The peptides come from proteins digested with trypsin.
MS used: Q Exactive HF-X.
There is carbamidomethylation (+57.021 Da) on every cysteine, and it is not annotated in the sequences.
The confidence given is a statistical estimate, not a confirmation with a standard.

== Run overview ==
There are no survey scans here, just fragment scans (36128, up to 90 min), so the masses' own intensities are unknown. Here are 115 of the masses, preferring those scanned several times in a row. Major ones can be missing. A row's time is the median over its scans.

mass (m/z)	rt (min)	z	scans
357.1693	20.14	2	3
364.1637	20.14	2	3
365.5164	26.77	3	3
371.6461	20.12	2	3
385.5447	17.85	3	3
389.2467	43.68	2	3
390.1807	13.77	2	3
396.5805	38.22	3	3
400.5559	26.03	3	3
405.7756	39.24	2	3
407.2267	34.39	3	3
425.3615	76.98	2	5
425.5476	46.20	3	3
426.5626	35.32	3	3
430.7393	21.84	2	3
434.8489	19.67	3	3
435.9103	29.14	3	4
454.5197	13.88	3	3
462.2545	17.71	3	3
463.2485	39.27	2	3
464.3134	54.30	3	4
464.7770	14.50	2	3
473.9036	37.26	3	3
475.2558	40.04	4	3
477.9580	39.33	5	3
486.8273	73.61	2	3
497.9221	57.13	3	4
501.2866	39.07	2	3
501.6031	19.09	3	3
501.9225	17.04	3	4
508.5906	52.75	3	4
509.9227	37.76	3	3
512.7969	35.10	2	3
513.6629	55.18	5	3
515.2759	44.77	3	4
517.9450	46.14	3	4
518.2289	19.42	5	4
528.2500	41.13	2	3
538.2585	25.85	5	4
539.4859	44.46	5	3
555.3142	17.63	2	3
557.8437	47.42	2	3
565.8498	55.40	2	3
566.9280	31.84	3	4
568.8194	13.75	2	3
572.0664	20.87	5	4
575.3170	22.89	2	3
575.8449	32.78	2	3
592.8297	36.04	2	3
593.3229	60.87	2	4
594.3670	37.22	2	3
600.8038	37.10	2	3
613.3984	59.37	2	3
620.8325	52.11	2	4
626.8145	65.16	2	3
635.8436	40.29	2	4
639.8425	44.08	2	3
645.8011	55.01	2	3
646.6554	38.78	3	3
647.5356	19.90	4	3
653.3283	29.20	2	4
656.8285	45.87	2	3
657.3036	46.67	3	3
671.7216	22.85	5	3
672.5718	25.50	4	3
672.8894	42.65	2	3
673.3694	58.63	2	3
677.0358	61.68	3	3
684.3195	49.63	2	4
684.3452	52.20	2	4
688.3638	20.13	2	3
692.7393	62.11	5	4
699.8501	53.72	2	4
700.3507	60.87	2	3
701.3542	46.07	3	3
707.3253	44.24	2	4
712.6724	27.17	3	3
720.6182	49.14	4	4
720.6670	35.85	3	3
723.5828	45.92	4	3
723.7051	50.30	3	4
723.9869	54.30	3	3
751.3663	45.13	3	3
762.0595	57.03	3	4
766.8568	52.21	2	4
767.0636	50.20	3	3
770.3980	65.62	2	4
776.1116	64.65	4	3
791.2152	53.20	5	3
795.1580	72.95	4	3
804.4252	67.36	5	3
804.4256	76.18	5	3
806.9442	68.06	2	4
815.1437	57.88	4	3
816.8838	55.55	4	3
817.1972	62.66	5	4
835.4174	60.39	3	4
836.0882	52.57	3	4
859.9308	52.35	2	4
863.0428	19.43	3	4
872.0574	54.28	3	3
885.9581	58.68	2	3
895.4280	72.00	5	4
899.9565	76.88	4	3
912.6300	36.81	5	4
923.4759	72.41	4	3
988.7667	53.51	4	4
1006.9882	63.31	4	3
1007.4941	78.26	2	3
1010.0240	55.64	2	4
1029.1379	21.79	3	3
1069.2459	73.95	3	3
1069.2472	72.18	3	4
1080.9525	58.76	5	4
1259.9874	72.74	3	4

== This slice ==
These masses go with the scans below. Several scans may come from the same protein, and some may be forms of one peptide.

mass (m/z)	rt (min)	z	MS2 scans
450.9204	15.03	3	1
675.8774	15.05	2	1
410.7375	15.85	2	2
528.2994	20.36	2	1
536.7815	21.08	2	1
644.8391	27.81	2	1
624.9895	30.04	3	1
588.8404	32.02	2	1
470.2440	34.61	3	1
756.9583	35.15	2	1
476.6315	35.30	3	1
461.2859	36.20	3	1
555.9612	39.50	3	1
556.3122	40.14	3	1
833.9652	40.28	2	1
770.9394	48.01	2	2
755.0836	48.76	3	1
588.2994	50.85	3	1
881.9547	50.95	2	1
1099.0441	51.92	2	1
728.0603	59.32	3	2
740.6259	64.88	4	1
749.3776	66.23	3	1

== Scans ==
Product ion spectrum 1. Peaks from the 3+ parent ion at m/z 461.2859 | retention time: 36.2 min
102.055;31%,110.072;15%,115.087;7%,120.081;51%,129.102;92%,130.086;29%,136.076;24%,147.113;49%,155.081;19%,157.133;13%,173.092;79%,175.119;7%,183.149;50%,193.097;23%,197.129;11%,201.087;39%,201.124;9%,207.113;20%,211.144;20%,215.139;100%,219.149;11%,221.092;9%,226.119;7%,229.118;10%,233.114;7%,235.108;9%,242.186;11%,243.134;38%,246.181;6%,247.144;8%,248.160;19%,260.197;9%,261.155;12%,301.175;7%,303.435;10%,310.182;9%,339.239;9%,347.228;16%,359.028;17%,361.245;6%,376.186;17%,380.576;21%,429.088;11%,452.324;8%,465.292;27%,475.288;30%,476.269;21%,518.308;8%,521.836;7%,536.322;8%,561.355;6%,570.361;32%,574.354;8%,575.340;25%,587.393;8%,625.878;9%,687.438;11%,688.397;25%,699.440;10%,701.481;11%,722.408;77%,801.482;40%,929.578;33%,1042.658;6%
Putative IDs:
  LEPLKLNVGGTIK (prob. 99%)
What each peak is: 102.06 is E immonium, 129.10 is y1-H2O, 130.09 is y1-NH3, 147.11 is y1, 201.12 is y4-NH3^2+, 215.14 is a2, 242.19 is y2-H2O, 243.13 is b2, 260.20 is y2, 339.24 is internal-PLK, 361.25 is y3, 380.58 is y11^3+, 452.32 is internal-PLKL, 465.29 is y9^2+, 475.29 is y5, 521.84 is y10^2+, 561.36 is y11-H2O^2+, 570.36 is y11^2+, 574.35 is y6, 625.88 is y12-H2O^2+, 688.40 is y7, 801.48 is y8, 929.58 is y9, 1042.66 is y10

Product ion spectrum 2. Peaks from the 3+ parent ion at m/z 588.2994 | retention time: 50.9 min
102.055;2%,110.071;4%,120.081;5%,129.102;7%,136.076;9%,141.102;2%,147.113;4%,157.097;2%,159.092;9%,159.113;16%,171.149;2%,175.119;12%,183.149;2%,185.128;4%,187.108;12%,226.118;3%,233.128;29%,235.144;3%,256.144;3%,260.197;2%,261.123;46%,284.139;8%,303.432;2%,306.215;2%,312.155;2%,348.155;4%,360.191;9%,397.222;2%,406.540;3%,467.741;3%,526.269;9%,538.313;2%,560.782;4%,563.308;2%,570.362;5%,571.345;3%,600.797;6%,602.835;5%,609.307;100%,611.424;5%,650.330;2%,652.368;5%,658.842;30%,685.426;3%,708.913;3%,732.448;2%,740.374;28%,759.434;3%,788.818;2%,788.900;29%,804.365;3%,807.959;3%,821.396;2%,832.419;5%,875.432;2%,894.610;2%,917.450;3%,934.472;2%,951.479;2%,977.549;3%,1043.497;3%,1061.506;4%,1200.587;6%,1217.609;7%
Putative IDs:
  VSPYVPWIEETMRR (prob. 90%)
What each peak is: 102.06 is E immonium, 136.08 is Y immonium, 159.09 is W immonium, 159.11 is a2, 175.12 is y1, 187.11 is b2, 233.13 is internal-PY-CO, 256.14 is internal-PW-CO, 261.12 is internal-PY, 284.14 is internal-PW, 348.16 is internal-SPY, 360.19 is internal-PYV, 397.22 is internal-PWI, 467.74 is y7^2+, 526.27 is y12^3+, 560.78 is y8^2+, 563.31 is y4, 600.80 is y9-NH3^2+, 609.31 is y9^2+, 650.33 is y10-NH3^2+, 658.84 is y10^2+, 740.37 is y11^2+, 788.90 is y12^2+, 804.37 is y6-NH3, 821.40 is y6, 832.42 is y13^2+, 917.45 is y7-NH3, 934.47 is y7, 1200.59 is b10, 1217.61 is y9

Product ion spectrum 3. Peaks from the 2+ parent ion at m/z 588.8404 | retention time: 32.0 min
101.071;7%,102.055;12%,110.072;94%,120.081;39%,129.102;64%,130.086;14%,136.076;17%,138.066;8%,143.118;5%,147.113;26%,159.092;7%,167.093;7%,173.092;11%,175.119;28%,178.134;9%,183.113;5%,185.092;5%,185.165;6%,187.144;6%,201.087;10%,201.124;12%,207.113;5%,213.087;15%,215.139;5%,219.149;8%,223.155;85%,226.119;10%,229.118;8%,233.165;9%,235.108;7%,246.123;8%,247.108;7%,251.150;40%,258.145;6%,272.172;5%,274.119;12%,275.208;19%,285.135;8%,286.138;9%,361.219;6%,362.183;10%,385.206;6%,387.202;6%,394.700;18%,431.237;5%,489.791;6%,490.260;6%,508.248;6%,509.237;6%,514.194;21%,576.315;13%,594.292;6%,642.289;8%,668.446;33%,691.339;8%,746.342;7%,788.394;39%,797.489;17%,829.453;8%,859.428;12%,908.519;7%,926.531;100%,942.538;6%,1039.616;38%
Putative IDs:
  HIEEPVALLR (prob. 99%)
What each peak is: 102.06 is E immonium, 110.07 is H immonium, 175.12 is y1, 223.16 is a2, 251.15 is b2, 362.18 is b3-H2O, 509.24 is b4, 668.45 is y6, 797.49 is y7, 908.52 is y8-H2O, 926.53 is y8, 1039.62 is y9

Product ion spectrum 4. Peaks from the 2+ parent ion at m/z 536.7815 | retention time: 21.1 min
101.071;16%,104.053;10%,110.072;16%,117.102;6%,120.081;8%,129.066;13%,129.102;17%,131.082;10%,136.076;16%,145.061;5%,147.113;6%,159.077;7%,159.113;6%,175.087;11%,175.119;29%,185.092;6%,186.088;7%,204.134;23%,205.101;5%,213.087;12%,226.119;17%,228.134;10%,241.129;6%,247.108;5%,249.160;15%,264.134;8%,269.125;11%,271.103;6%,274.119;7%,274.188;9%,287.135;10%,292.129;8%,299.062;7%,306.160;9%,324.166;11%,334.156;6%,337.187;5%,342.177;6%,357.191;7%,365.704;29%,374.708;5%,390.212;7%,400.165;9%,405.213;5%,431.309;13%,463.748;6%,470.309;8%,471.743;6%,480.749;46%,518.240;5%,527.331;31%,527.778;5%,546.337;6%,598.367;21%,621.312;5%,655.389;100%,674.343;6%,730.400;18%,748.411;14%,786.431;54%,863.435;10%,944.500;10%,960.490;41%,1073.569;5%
Putative IDs:
  GAGTMGAGPVVR (prob. 99%)
What each peak is: 101.07 is a2, 104.05 is M immonium, 129.07 is b2, 131.08 is internal-GT-CO, 159.08 is internal-GT, 175.12 is y1, 186.09 is b3, 226.12 is internal-AGP, 269.13 is b4-H2O, 274.19 is y2, 287.14 is b4, 400.17 is b5-H2O, 463.75 is y10-H2O^2+, 470.31 is y4, 527.33 is y5, 527.78 is parent-H2O^2+, 598.37 is y6, 655.39 is y7, 786.43 is y8, 944.50 is y10

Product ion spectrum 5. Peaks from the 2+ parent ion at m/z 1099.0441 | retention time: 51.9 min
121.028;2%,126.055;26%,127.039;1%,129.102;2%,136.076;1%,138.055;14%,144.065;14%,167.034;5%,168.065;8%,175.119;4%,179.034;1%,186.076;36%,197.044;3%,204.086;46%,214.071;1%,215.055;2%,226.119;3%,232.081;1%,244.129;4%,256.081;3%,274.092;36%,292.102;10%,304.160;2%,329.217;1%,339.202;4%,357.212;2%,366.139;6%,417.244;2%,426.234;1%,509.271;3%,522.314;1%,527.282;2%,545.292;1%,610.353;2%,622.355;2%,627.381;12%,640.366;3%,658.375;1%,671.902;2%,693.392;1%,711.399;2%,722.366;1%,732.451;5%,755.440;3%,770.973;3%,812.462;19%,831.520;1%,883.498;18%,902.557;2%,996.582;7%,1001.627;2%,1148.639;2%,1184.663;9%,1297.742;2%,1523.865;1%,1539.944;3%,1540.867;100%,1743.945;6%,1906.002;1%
Putative IDs:
  AATLSTLAGQPLLER plus O-linked sugar of composition HexNAc1Hex1NeuAc1 (+656.228 Da), site not determined (prob. 90%)
What each peak is: 138.06 is HexNAc fragment oxonium, 144.07 is HexNAc fragment oxonium, 168.07 is HexNAc-2H2O oxonium, 175.12 is y1, 186.08 is HexNAc-H2O oxonium, 204.09 is HexNAc oxonium, 226.12 is b3-H2O, 244.13 is b3, 274.09 is NeuAc-H2O oxonium, 292.10 is NeuAc oxonium, 304.16 is y2, 329.22 is a4, 339.20 is b4-H2O, 357.21 is b4, 366.14 is HexHexNAc oxonium, 417.24 is y3, 426.23 is b5-H2O, 527.28 is b6-H2O, 545.29 is b6, 610.35 is y5-NH3, 627.38 is y5, 640.37 is b7-H2O, 658.38 is b7, 711.40 is b8-H2O, 755.44 is y6, 812.46 is y7, 883.50 is y8, 996.58 is y9, 1184.66 is y11, 1297.74 is y12, 1540.87 is Y0, 1743.95 is Y1

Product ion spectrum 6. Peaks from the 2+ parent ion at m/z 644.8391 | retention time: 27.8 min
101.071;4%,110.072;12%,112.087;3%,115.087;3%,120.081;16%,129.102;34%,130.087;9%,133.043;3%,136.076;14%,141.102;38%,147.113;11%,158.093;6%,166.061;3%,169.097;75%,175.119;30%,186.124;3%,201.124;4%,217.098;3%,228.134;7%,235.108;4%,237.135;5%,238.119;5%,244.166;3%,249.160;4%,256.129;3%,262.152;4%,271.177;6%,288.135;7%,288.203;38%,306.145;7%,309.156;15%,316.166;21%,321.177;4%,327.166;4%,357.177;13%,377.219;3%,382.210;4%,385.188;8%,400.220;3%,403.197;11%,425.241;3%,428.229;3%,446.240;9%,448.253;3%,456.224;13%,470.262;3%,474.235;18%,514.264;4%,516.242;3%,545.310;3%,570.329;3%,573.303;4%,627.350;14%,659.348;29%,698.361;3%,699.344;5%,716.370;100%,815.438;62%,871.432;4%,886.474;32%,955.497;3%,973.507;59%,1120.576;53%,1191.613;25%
Putative IDs:
  PAFSAVGPNSVSR (prob. 99%)
What each peak is: 112.09 is R-NH3 immonium, 120.08 is F immonium, 141.10 is a2, 158.09 is y1-NH3, 169.10 is b2, 175.12 is y1, 217.10 is internal-FS-H2O, 228.13 is internal-AVG, 235.11 is internal-FS, 262.15 is y2, 288.14 is internal-AFS-H2O, 306.15 is internal-AFS, 316.17 is b3, 385.19 is b4-H2O, 403.20 is b4, 446.24 is a5, 448.25 is y4, 456.22 is b5-H2O, 474.24 is b5, 545.31 is a6, 573.30 is b6, 659.35 is y6, 698.36 is y7-H2O, 699.34 is y7-NH3, 716.37 is y7, 815.44 is y8, 886.47 is y9, 955.50 is y10-H2O, 973.51 is y10, 1120.58 is y11, 1191.61 is y12

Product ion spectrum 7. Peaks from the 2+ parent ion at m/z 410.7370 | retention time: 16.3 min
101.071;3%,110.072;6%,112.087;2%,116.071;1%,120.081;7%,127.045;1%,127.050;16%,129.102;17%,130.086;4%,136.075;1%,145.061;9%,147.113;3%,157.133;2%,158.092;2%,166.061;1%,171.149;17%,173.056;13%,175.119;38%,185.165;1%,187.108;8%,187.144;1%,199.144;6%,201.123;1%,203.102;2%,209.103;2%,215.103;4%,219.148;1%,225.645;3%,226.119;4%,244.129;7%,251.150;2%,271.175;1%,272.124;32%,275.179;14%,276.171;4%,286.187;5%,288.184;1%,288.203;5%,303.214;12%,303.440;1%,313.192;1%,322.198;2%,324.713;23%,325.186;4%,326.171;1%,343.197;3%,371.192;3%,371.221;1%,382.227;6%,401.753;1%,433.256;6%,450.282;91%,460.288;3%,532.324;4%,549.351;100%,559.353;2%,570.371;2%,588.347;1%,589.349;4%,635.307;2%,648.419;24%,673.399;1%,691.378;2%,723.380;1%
Putative IDs:
  GDVVFKR (prob. 99%)
What each peak is: 112.09 is R-NH3 immonium, 120.08 is F immonium, 145.06 is a2, 158.09 is y1-NH3, 171.15 is internal-VV-CO, 173.06 is b2, 175.12 is y1, 187.11 is internal-DV-CO, 199.14 is internal-VV, 215.10 is internal-DV, 244.13 is a3, 272.12 is b3, 275.18 is y4^2+, 276.17 is internal-FK, 286.19 is y2-NH3, 303.21 is y2, 324.71 is y5^2+, 343.20 is a4, 371.19 is b4, 382.23 is y6^2+, 433.26 is y3-NH3, 450.28 is y3, 532.32 is y4-NH3, 549.35 is y4, 648.42 is y5

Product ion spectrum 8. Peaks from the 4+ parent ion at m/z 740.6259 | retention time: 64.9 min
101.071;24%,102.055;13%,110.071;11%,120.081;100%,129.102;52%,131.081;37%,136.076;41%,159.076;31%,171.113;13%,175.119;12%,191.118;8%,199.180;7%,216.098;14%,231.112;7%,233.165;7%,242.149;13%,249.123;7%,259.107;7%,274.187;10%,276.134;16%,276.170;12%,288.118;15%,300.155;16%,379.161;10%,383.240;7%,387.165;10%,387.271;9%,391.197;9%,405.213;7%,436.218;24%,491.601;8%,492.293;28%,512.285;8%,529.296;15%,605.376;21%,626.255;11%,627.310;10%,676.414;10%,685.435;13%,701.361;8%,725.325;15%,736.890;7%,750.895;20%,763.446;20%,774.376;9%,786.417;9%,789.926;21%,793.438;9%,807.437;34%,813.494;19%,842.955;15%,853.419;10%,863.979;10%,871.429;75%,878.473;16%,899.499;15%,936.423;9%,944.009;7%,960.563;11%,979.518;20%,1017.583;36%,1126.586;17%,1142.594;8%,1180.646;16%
Putative IDs:
  SAEFQLFYSPHGKDLLFTDSAIGFLR (prob. 90%)
What each peak is: 101.07 is Q immonium, 102.06 is E immonium, 110.07 is H immonium, 120.08 is F immonium, 131.08 is a2, 136.08 is Y immonium, 159.08 is b2, 175.12 is y1, 242.15 is internal-AIG, 288.12 is b3, 492.29 is y4, 605.38 is y5, 676.41 is y6, 763.45 is y7, 789.93 is y14-NH3^2+, 878.47 is y8, 944.01 is y17^2+, 979.52 is y9, 1126.59 is y10, 1142.59 is y20^2+
Apparently also in the isolation window: LGEYGFQNALIVR (2+, m/z 740.40): 171.11 is b2, 274.19 is y2, 300.16 is b3, 387.27 is y3, 685.44 is y6, 813.49 is y7, 960.56 is y8, 1017.58 is y9, 1180.65 is y10

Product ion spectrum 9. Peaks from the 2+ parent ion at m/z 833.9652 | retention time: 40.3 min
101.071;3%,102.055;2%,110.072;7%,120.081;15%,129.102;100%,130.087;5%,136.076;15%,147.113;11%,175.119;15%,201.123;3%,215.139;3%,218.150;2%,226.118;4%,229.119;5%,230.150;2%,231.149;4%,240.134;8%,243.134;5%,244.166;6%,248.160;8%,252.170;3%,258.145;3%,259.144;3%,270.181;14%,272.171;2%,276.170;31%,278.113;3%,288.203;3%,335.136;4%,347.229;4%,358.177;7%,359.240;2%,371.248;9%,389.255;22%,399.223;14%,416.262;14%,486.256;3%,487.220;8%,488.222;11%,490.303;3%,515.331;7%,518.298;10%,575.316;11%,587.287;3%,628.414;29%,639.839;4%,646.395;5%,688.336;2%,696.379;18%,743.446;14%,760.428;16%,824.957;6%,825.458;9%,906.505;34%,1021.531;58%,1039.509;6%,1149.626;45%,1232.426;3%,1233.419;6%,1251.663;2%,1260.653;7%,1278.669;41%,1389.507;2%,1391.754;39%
Putative IDs:
  FKLEKDYDLVGALR (prob. 99%)
What each peak is: 102.06 is E immonium, 120.08 is F immonium, 136.08 is Y immonium, 175.12 is y1, 201.12 is internal-DL-CO, 215.14 is internal-LE-CO, 229.12 is internal-DL, 230.15 is internal-EK-CO, 240.13 is internal-EK-H2O, 243.13 is internal-LE, 258.15 is internal-EK, 259.14 is b2-NH3, 270.18 is internal-LVG, 276.17 is b2, 288.20 is y2, 359.24 is y3, 371.25 is b3-H2O, 389.26 is b3, 416.26 is y4, 486.26 is internal-LEKD, 490.30 is a4, 515.33 is y5, 518.30 is b4, 575.32 is y10^2+, 628.41 is y6, 639.84 is y11^2+, 646.40 is b5, 696.38 is y12^2+, 743.45 is y7, 760.43 is y13^2+, 824.96 is parent-H2O^2+, 825.46 is parent-H2O^2+ M+1, 906.51 is y8, 1021.53 is y9, 1039.51 is b8, 1149.63 is y10, 1251.66 is b10, 1260.65 is y11-H2O, 1278.67 is y11, 1391.75 is y12

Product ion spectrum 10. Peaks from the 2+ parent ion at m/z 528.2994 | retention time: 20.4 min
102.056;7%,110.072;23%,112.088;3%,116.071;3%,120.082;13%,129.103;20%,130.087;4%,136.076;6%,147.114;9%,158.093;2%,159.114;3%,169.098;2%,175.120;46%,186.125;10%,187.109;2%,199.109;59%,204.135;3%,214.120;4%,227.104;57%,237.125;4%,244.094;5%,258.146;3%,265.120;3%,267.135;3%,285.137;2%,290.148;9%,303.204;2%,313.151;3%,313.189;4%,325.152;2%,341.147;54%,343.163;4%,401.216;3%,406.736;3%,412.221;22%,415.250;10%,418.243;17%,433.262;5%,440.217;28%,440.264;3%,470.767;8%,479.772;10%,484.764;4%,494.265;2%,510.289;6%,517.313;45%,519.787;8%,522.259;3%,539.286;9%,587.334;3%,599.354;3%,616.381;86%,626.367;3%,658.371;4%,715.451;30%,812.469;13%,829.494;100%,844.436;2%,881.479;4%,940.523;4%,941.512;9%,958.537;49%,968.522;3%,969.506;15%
Putative IDs:
  PENVVVKDR (prob. 99%)
What each peak is: 102.06 is E immonium, 112.09 is R-NH3 immonium, 158.09 is y1-NH3, 175.12 is y1, 186.13 is internal-NV-CO, 199.11 is a2, 214.12 is internal-NV, 227.10 is b2, 244.09 is internal-EN, 290.15 is y2, 313.15 is a3, 313.19 is internal-NVV, 325.15 is internal-ENV-H2O, 341.15 is b3, 343.16 is internal-ENV, 401.22 is y3-NH3, 406.74 is y7-NH3^2+, 412.22 is a4, 415.25 is y7^2+, 418.24 is y3, 440.22 is b4, 470.77 is y8-H2O^2+, 479.77 is y8^2+, 517.31 is y4, 519.79 is parent-NH3^2+, 522.26 is b5-NH3, 539.29 is b5, 599.35 is y5-NH3, 616.38 is y5, 715.45 is y6, 812.47 is y7-NH3, 829.49 is y7, 881.48 is b8, 940.52 is y8-H2O, 941.51 is y8-NH3, 958.54 is y8

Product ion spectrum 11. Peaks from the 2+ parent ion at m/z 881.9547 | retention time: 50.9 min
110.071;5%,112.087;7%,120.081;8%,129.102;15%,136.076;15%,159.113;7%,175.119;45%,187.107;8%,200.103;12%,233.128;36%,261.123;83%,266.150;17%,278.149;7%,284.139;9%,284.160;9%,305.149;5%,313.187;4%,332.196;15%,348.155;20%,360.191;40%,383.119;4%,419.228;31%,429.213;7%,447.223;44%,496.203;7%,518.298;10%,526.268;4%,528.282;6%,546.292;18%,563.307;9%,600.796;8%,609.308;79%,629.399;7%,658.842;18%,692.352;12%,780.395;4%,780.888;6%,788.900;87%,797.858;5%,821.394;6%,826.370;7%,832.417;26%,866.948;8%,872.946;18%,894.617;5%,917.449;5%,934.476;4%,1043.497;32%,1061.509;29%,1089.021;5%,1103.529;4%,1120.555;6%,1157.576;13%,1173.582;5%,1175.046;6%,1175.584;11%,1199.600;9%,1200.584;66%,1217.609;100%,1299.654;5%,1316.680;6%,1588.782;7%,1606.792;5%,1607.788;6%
Same neutral mass as scan 2, at another charge and at about the same time. The peaks in common include scan 2's y4, y6, y7, y9, y9^2+, y10^2+, y12^2+ and y13^2+.
Putative IDs:
  VSPYVPWIEETMRR (prob. 99%)
What each peak is: 112.09 is R-NH3 immonium, 136.08 is Y immonium, 159.11 is a2, 175.12 is y1, 187.11 is b2, 233.13 is internal-PY-CO, 261.12 is internal-PY, 266.15 is b3-H2O, 284.14 is internal-PW, 284.16 is b3, 348.16 is internal-SPY, 360.19 is internal-PYV, 419.23 is a4, 429.21 is b4-H2O, 447.22 is b4, 518.30 is a5, 526.27 is internal-PWIE, 528.28 is b5-H2O, 546.29 is b5, 563.31 is y4, 600.80 is y9-NH3^2+, 609.31 is y9^2+, 658.84 is y10^2+, 692.35 is y5, 788.90 is y12^2+, 821.39 is y6, 832.42 is y13^2+, 872.95 is parent-H2O^2+, 917.45 is y7-NH3, 934.48 is y7, 1103.53 is y8-NH3, 1120.56 is y8, 1199.60 is y9-H2O, 1200.58 is b10, 1217.61 is y9, 1299.65 is y10-NH3, 1316.68 is y10, 1588.78 is b13

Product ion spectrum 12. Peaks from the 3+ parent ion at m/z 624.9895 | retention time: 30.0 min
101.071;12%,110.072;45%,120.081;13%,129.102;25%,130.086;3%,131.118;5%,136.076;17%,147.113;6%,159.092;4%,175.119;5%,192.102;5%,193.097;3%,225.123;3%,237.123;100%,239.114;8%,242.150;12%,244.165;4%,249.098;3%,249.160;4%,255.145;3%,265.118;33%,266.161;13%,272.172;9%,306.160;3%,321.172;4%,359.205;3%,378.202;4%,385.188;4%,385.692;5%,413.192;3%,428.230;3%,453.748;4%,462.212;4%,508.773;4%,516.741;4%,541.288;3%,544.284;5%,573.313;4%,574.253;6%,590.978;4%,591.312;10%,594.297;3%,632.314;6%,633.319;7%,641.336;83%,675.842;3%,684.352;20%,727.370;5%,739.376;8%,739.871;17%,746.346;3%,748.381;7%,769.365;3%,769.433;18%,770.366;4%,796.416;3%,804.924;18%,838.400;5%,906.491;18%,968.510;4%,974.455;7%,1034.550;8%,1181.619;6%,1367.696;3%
Putative IDs:
  TYLQWFQHKPGQSPR (prob. 99%)
What each peak is: 101.07 is Q immonium, 110.07 is H immonium, 120.08 is F immonium, 136.08 is Y immonium, 159.09 is W immonium, 175.12 is y1, 237.12 is a2, 242.15 is internal-LQ, 255.15 is y2-NH3, 265.12 is b2, 266.16 is internal-HK, 272.17 is y2, 321.17 is y6^2+, 359.21 is y3, 378.20 is b3, 413.19 is internal-FQH, 428.23 is internal-LQW, 453.75 is y8^2+, 462.21 is internal-QWF, 508.77 is y9-H2O^2+, 541.29 is internal-FQHK, 544.28 is y5, 591.31 is y10^2+, 641.34 is y6, 675.84 is y11-NH3^2+, 684.35 is y11^2+, 739.38 is y12-H2O^2+, 739.87 is y12-NH3^2+, 748.38 is y12^2+, 769.43 is y7, 796.42 is y13-NH3^2+, 804.92 is y13^2+, 906.49 is y8, 1034.55 is y9, 1181.62 is y10, 1367.70 is y11

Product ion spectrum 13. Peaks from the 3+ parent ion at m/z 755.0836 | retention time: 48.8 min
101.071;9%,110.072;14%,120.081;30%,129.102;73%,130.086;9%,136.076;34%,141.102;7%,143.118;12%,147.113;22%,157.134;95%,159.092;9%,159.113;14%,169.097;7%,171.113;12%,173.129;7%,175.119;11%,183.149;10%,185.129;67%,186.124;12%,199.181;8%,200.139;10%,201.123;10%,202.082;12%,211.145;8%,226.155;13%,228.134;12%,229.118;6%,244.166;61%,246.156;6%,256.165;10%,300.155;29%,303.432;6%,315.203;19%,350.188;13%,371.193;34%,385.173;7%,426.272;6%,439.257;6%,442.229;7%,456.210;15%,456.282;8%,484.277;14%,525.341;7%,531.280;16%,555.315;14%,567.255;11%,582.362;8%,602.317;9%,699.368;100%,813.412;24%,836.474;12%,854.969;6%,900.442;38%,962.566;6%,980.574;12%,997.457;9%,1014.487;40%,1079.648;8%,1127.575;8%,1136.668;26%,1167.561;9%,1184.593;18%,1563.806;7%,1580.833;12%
Putative IDs:
  ALADLAKPLSVGLNSNPASEAPK (prob. 99%)
What each peak is: 129.10 is y1-H2O, 130.09 is y1-NH3, 141.10 is internal-PA-CO, 143.12 is internal-GL-CO, 147.11 is y1, 157.13 is a2, 169.10 is internal-PA, 171.11 is internal-GL, 173.13 is internal-LS-CO, 183.15 is internal-PL-CO, 185.13 is b2, 200.14 is internal-AK, 201.12 is internal-LS, 202.08 is internal-NS, 211.15 is internal-PL, 226.16 is y2-H2O, 228.13 is internal-LN, 229.12 is internal-DL, 244.17 is y2, 256.17 is b3, 300.16 is internal-LAD, 315.20 is y3, 350.19 is y7^2+, 371.19 is b4, 385.17 is internal-PASE, 426.27 is internal-KPLS, 456.21 is internal-PASEA, 456.28 is a5, 484.28 is b5, 531.28 is y5, 555.32 is b6, 602.32 is y6, 699.37 is y7, 813.41 is y8, 854.97 is y17^2+, 900.44 is y9, 962.57 is b10-H2O, 980.57 is b10, 997.46 is y10-NH3, 1014.49 is y10, 1079.65 is b11, 1127.58 is y11, 1136.67 is b12, 1167.56 is y12-NH3, 1184.59 is y12, 1563.81 is y16-NH3, 1580.83 is y16

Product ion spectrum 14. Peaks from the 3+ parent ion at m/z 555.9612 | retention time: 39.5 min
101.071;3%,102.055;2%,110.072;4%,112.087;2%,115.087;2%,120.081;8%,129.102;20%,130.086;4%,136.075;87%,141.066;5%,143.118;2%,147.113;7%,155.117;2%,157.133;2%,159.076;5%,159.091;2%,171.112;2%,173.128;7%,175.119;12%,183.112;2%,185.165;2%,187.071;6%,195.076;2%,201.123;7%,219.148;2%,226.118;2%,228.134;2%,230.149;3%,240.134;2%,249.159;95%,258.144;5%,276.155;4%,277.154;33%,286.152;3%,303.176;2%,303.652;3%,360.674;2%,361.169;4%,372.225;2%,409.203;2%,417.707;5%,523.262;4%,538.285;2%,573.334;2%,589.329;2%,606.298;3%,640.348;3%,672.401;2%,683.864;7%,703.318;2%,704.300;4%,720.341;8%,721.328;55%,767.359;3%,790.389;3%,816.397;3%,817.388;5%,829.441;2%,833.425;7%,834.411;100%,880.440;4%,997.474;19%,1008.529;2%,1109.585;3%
Putative IDs:
  ADFIKEKLMTQADR (prob. 35%)
  other (prob. 65%)
What each peak is: 101.07 is Q immonium, 102.06 is E immonium, 112.09 is R-NH3 immonium, 120.08 is F immonium, 159.08 is a2, 175.12 is y1, 187.07 is b2, 361.17 is y6^2+, 409.20 is y7-NH3^2+, 417.71 is y7^2+, 703.32 is y6-H2O, 704.30 is y6-NH3, 721.33 is y6, 816.40 is y7-H2O, 817.39 is y7-NH3, 834.41 is y7

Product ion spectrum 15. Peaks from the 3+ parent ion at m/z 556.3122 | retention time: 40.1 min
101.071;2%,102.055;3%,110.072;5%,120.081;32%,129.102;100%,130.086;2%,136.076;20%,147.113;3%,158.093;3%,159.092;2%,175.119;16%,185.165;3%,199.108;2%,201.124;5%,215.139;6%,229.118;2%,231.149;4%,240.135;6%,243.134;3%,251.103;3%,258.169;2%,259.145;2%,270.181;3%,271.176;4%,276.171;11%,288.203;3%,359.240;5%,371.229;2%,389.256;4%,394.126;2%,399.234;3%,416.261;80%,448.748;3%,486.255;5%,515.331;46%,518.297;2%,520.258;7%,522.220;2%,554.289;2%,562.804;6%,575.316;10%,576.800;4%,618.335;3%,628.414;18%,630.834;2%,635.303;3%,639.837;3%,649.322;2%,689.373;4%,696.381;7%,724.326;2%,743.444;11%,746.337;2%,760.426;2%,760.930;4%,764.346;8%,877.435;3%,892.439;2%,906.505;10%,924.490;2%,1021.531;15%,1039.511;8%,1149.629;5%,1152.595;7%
Same neutral mass as scan 9, in a different charge state and at about the same time. Recurring here: scan 9's y7, y8, y9, y10, y10^2+, y11^2+, y12^2+ and y13^2+.
Putative IDs:
  FKLEKDYDLVGALR (prob. 99%)
What each peak is: 102.06 is E immonium, 120.08 is F immonium, 136.08 is Y immonium, 158.09 is y1-NH3, 175.12 is y1, 201.12 is internal-DL-CO, 215.14 is internal-LE-CO, 229.12 is internal-DL, 243.13 is internal-LE, 258.17 is y5^2+, 259.15 is b2-NH3, 270.18 is internal-LVG, 271.18 is y2-NH3, 276.17 is b2, 288.20 is y2, 359.24 is y3, 371.23 is internal-KLE, 389.26 is b3, 394.13 is internal-DYD, 399.23 is y4-NH3, 416.26 is y4, 486.26 is internal-LEKD, 515.33 is y5, 518.30 is b4, 520.26 is b8^2+, 522.22 is internal-KDYD, 575.32 is y10^2+, 576.80 is b9^2+, 628.41 is y6, 630.83 is y11-H2O^2+, 639.84 is y11^2+, 696.38 is y12^2+, 743.44 is y7, 760.43 is y13^2+, 760.93 is y13^2+ M+1, 906.51 is y8, 924.49 is b7, 1021.53 is y9, 1039.51 is b8, 1149.63 is y10, 1152.60 is b9

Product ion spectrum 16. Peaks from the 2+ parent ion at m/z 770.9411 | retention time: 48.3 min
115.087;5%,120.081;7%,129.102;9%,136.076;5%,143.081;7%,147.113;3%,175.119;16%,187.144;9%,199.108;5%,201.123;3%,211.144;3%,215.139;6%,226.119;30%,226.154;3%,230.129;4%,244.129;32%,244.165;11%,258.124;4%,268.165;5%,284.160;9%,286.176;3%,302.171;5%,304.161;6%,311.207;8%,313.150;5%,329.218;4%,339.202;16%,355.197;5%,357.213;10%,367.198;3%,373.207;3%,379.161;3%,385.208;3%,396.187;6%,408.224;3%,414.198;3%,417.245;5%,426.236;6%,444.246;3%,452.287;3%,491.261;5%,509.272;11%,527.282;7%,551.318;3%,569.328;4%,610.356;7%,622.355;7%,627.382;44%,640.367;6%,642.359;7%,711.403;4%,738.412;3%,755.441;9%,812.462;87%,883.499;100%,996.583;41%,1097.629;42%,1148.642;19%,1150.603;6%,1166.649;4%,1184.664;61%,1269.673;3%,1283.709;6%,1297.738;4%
Putative IDs:
  AATLSTLAGQPLLER (prob. 99%)
What each peak is: 115.09 is a2, 143.08 is b2, 175.12 is y1, 187.14 is internal-TL-CO, 201.12 is internal-LS, 211.14 is internal-PL, 215.14 is internal-TL, 226.12 is b3-H2O, 244.13 is b3, 268.17 is internal-ATL-H2O, 284.16 is internal-TLS-H2O, 286.18 is internal-ATL, 302.17 is internal-TLS, 304.16 is y2, 329.22 is a4, 339.20 is b4-H2O, 357.21 is b4, 373.21 is internal-ATLS, 417.25 is y3, 426.24 is b5-H2O, 444.25 is b5, 452.29 is internal-QPLL, 527.28 is b6-H2O, 610.36 is y5-NH3, 627.38 is y5, 640.37 is b7-H2O, 711.40 is b8-H2O, 738.41 is y6-NH3, 755.44 is y6, 812.46 is y7, 883.50 is y8, 996.58 is y9, 1097.63 is y10, 1166.65 is y11-H2O, 1184.66 is y11, 1297.74 is y12

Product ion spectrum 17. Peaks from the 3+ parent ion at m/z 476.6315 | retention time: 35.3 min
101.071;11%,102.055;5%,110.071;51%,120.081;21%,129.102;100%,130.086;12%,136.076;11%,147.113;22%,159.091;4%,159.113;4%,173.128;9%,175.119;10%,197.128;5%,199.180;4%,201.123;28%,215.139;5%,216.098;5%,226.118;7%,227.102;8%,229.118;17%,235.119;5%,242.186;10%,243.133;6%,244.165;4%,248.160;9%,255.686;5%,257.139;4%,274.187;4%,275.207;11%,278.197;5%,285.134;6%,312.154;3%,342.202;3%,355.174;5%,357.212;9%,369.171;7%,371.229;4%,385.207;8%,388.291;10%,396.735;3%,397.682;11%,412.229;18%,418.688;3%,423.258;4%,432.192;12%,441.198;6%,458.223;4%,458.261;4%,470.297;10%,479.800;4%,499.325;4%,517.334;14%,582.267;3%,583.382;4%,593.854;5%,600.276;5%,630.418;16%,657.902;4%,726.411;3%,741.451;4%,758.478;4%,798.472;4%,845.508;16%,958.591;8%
Putative IDs:
  LKDILSQLEIKK (prob. 99%)
What each peak is: 101.07 is Q immonium, 102.06 is E immonium, 129.10 is y1-H2O, 130.09 is y1-NH3, 147.11 is y1, 242.19 is b2, 275.21 is y2, 342.20 is internal-DIL, 357.21 is b3, 371.23 is y6-NH3^2+, 388.29 is y3, 423.26 is y7^2+, 458.22 is internal-SQLE, 470.30 is b4, 479.80 is y8^2+, 499.33 is y4-H2O, 517.33 is y4, 583.38 is b5, 593.85 is y10^2+, 630.42 is y5, 657.90 is y11^2+, 741.45 is y6-NH3, 758.48 is y6, 798.47 is b7, 845.51 is y7, 958.59 is y8

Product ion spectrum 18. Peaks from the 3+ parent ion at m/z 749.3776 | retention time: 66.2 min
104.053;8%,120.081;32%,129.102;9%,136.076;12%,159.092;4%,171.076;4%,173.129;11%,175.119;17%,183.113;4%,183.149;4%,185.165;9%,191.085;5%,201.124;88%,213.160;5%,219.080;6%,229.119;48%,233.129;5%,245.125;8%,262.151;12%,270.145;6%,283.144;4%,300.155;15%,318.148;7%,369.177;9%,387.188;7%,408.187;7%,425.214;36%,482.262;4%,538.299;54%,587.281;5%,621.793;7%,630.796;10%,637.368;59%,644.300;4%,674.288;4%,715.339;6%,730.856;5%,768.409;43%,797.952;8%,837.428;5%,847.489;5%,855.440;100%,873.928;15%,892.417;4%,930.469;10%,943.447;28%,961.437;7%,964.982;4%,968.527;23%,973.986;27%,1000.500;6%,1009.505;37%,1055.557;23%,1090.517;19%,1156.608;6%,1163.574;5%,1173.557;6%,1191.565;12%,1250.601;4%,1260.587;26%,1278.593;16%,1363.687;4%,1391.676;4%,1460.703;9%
Putative IDs:
  DLASLGRDDFTSLSMVLYSR (prob. 99%)
What each peak is: 104.05 is M immonium, 120.08 is F immonium, 136.08 is Y immonium, 175.12 is y1, 185.17 is internal-VL-CO, 191.09 is internal-SM-CO, 201.12 is a2, 213.16 is internal-VL, 219.08 is internal-SM, 229.12 is b2, 245.13 is y2-NH3, 262.15 is y2, 300.16 is b3, 318.15 is internal-SMV, 369.18 is b4-H2O, 387.19 is b4, 408.19 is y3-NH3, 425.21 is y3, 482.26 is b5-H2O, 538.30 is y4, 587.28 is b11-H2O^2+, 630.80 is b12-H2O^2+, 637.37 is y5, 730.86 is b14-H2O^2+, 768.41 is y6, 837.43 is y7-H2O, 855.44 is y7, 873.93 is y15^2+, 930.47 is y16^2+, 943.45 is b9, 964.98 is y17-H2O^2+, 968.53 is y8, 973.99 is y17^2+, 1000.50 is y18-H2O^2+, 1009.51 is y18^2+, 1055.56 is y9, 1090.52 is b10, 1156.61 is y10, 1163.57 is a11, 1173.56 is b11-H2O, 1191.57 is b11, 1250.60 is a12, 1260.59 is b12-H2O, 1278.59 is b12, 1363.69 is a13, 1391.68 is b13, 1460.70 is b14-H2O

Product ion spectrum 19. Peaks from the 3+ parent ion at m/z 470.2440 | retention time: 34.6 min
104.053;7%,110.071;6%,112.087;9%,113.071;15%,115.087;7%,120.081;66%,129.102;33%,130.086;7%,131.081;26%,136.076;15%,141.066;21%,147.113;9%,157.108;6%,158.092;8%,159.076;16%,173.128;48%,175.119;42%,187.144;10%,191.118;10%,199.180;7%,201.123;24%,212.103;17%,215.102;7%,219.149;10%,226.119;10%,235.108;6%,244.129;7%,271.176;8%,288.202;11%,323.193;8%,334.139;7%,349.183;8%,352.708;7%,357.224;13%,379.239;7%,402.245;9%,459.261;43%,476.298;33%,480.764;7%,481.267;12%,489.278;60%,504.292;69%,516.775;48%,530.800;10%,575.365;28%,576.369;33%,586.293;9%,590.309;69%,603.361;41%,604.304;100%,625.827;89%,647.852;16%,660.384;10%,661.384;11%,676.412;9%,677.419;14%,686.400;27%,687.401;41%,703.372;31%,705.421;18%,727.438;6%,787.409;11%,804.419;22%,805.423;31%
Putative IDs:
  GTAFDILRGESSR (prob. 99%)
What each peak is: 112.09 is R-NH3 immonium, 120.08 is F immonium, 131.08 is a2, 141.07 is b2-H2O, 157.11 is y1-H2O, 158.09 is y1-NH3, 159.08 is b2, 175.12 is y1, 212.10 is b3-H2O, 334.14 is internal-AFD, 349.18 is y3, 459.26 is y8^2+, 516.78 is y9^2+, 590.31 is y10^2+, 625.83 is y11^2+, 787.41 is y7-NH3

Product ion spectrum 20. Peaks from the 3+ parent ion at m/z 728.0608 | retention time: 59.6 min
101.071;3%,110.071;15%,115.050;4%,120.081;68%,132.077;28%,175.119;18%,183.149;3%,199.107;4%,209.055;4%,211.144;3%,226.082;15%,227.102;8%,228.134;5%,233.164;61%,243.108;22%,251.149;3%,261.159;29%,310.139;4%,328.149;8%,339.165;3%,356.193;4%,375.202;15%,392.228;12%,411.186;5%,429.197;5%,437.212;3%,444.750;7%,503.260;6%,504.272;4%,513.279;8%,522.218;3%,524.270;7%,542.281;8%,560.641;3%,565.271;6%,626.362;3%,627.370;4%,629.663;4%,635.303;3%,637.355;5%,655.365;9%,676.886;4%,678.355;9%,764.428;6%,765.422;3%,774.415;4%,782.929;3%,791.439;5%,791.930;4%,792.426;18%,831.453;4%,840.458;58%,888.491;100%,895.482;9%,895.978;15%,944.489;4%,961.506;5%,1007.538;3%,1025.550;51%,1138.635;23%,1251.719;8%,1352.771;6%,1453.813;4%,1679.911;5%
Putative IDs:
  FLNQPETTLLHPIIQFDR (prob. 99%)
What each peak is: 101.07 is Q immonium, 110.07 is H immonium, 120.08 is F immonium, 175.12 is y1, 183.15 is internal-PI-CO, 199.11 is internal-PE-CO, 211.14 is internal-PI, 227.10 is internal-PE, 228.13 is internal-LN, 233.16 is a2, 243.11 is internal-NQ, 251.15 is internal-LH, 261.16 is b2, 310.14 is internal-PET-H2O, 328.15 is internal-PET, 356.19 is internal-LNQ, 375.20 is b3, 429.20 is internal-PETT, 437.21 is y3, 444.75 is y7^2+, 503.26 is b4, 504.27 is y8-H2O^2+, 513.28 is y8^2+, 542.28 is internal-PETTL, 565.27 is y4, 626.36 is y10^2+, 655.37 is internal-PETTLL, 676.89 is y11^2+, 678.36 is y5, 774.42 is y6-NH3, 782.93 is y13-H2O^2+, 791.44 is y6, 791.93 is y13^2+, 831.45 is y14-H2O^2+, 840.46 is y14^2+, 888.49 is y7, 895.48 is y15-H2O^2+, 895.98 is y15-NH3^2+, 961.51 is y16^2+, 1007.54 is y8-H2O, 1025.55 is y8, 1138.64 is y9, 1251.72 is y10, 1352.77 is y11, 1453.81 is y12, 1679.91 is y14

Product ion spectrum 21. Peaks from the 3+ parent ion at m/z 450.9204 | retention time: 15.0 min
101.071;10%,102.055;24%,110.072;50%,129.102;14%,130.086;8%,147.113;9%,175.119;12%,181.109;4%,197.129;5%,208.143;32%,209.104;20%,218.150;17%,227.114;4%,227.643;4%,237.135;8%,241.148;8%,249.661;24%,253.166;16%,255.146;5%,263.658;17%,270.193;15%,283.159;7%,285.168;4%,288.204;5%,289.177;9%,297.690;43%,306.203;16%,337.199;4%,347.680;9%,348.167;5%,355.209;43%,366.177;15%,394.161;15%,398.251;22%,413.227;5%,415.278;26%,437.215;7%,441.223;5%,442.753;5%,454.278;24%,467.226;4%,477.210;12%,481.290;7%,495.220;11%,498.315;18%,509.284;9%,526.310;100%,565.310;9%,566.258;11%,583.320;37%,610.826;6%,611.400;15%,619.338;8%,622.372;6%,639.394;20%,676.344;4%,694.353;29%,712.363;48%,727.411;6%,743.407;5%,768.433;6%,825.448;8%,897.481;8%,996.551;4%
Putative IDs:
  IRQQLEEVHAK (prob. 99%)
What each peak is: 101.07 is Q immonium, 102.06 is E immonium, 110.07 is H immonium, 129.10 is y1-H2O, 130.09 is y1-NH3, 147.11 is y1, 181.11 is internal-HA-CO, 209.10 is internal-HA, 218.15 is y2, 227.64 is y4^2+, 237.14 is internal-VH, 253.17 is b2-NH3, 255.15 is b4-NH3^2+, 263.66 is b4^2+, 270.19 is b2, 283.16 is y5-H2O^2+, 285.17 is internal-RQ, 337.20 is y3-H2O, 347.68 is y6-H2O^2+, 348.17 is internal-EVH-H2O, 355.21 is y3, 366.18 is internal-EVH, 398.25 is b3, 413.23 is y7^2+, 437.22 is internal-EVHA, 454.28 is y4, 495.22 is internal-EEVH, 498.32 is a4, 509.28 is b4-NH3, 526.31 is b4, 565.31 is y5-H2O, 583.32 is y5, 610.83 is y10-NH3^2+, 611.40 is a5, 619.34 is y10^2+, 622.37 is b5-NH3, 639.39 is b5, 694.35 is y6-H2O, 712.36 is y6, 768.43 is b6, 825.45 is y7, 897.48 is b7, 996.55 is b8

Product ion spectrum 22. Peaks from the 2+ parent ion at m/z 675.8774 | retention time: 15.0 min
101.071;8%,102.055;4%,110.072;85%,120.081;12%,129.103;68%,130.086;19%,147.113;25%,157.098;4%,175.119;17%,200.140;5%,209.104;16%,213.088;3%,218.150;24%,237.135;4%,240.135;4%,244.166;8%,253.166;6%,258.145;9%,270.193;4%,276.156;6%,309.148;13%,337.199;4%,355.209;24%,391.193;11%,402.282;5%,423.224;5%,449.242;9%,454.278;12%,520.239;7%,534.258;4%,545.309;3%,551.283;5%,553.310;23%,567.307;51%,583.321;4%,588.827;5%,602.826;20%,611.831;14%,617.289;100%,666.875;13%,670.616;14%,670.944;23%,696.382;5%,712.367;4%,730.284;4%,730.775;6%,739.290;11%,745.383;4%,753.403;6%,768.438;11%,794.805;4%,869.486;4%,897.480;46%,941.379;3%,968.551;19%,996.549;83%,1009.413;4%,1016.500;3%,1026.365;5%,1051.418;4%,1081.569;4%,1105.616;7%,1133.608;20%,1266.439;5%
The same neutral mass as scan 21, at another charge and at about the same time. Shared peaks include scan 21's b7, b8, y1, y2, y3, y4, y5 and y6.
Putative IDs:
  IRQQLEEVHAK (prob. 99%)
What each peak is: 101.07 is Q immonium, 102.06 is E immonium, 110.07 is H immonium, 129.10 is y1-H2O, 130.09 is y1-NH3, 147.11 is y1, 200.14 is y2-H2O, 209.10 is internal-HA, 218.15 is y2, 237.14 is internal-VH, 253.17 is b2-NH3, 270.19 is b2, 337.20 is y3-H2O, 355.21 is y3, 449.24 is b7^2+, 454.28 is y4, 567.31 is b9^2+, 583.32 is y5, 602.83 is b10^2+, 666.88 is parent-H2O^2+, 712.37 is y6, 768.44 is b6, 869.49 is a7, 897.48 is b7, 968.55 is a8, 996.55 is b8, 1081.57 is y9, 1105.62 is a9, 1133.61 is b9

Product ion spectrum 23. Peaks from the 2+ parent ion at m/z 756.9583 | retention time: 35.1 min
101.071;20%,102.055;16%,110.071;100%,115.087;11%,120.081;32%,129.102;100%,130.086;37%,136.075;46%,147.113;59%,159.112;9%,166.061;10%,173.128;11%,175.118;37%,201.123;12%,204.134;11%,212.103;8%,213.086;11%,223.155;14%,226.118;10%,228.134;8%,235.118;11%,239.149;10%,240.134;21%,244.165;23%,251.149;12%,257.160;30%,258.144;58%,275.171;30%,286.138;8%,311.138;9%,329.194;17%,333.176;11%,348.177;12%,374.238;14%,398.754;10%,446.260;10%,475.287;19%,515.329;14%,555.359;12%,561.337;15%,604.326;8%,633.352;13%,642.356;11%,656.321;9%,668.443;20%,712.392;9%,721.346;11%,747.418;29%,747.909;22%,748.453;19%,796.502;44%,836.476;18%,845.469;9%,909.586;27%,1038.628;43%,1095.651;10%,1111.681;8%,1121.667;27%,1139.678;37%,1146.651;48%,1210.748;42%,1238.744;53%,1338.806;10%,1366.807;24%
Putative IDs:
  TRVVVIGALETVQK (prob. 95%)
What each peak is: 101.07 is Q immonium, 102.06 is E immonium, 129.10 is y1-H2O, 130.09 is y1-NH3, 147.11 is y1, 257.16 is y2-H2O, 258.14 is y2-NH3, 275.17 is y2, 374.24 is y3, 398.75 is b8^2+, 475.29 is y4, 555.36 is b5, 561.34 is b11-H2O^2+, 604.33 is y5, 668.44 is b6, 796.50 is b8, 845.47 is y8, 909.59 is b9, 1038.63 is b10, 1111.68 is a11, 1121.67 is b11-H2O, 1139.68 is b11, 1210.75 is a12, 1238.74 is b12, 1338.81 is a13, 1366.81 is b13

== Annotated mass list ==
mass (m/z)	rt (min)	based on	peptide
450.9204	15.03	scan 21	IRQQLEEVHAK
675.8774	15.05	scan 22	IRQQLEEVHAK
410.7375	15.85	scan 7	GDVVFKR
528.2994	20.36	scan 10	PENVVVKDR
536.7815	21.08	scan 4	GAGTMGAGPVVR
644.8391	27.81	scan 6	PAFSAVGPNSVSR
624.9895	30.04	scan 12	TYLQWFQHKPGQSPR
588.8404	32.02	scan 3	HIEEPVALLR
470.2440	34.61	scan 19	GTAFDILRGESSR
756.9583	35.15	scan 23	TRVVVIGALETVQK
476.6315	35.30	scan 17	LKDILSQLEIKK
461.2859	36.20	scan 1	LEPLKLNVGGTIK
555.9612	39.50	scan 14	ADFIKEKLMTQADR (only a guess)
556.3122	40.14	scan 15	FKLEKDYDLVGALR
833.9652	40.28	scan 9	FKLEKDYDLVGALR
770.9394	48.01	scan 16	AATLSTLAGQPLLER
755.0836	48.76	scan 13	ALADLAKPLSVGLNSNPASEAPK
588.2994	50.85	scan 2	VSPYVPWIEETMRR
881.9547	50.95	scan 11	VSPYVPWIEETMRR
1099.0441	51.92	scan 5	AATLSTLAGQPLLER with O-linked sugar of composition HexNAc1Hex1NeuAc1 (+656.228 Da); the site is not settled
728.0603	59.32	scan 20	FLNQPETTLLHPIIQFDR
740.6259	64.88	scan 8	SAEFQLFYSPHGKDLLFTDSAIGFLR
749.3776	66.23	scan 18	DLASLGRDDFTSLSMVLYSR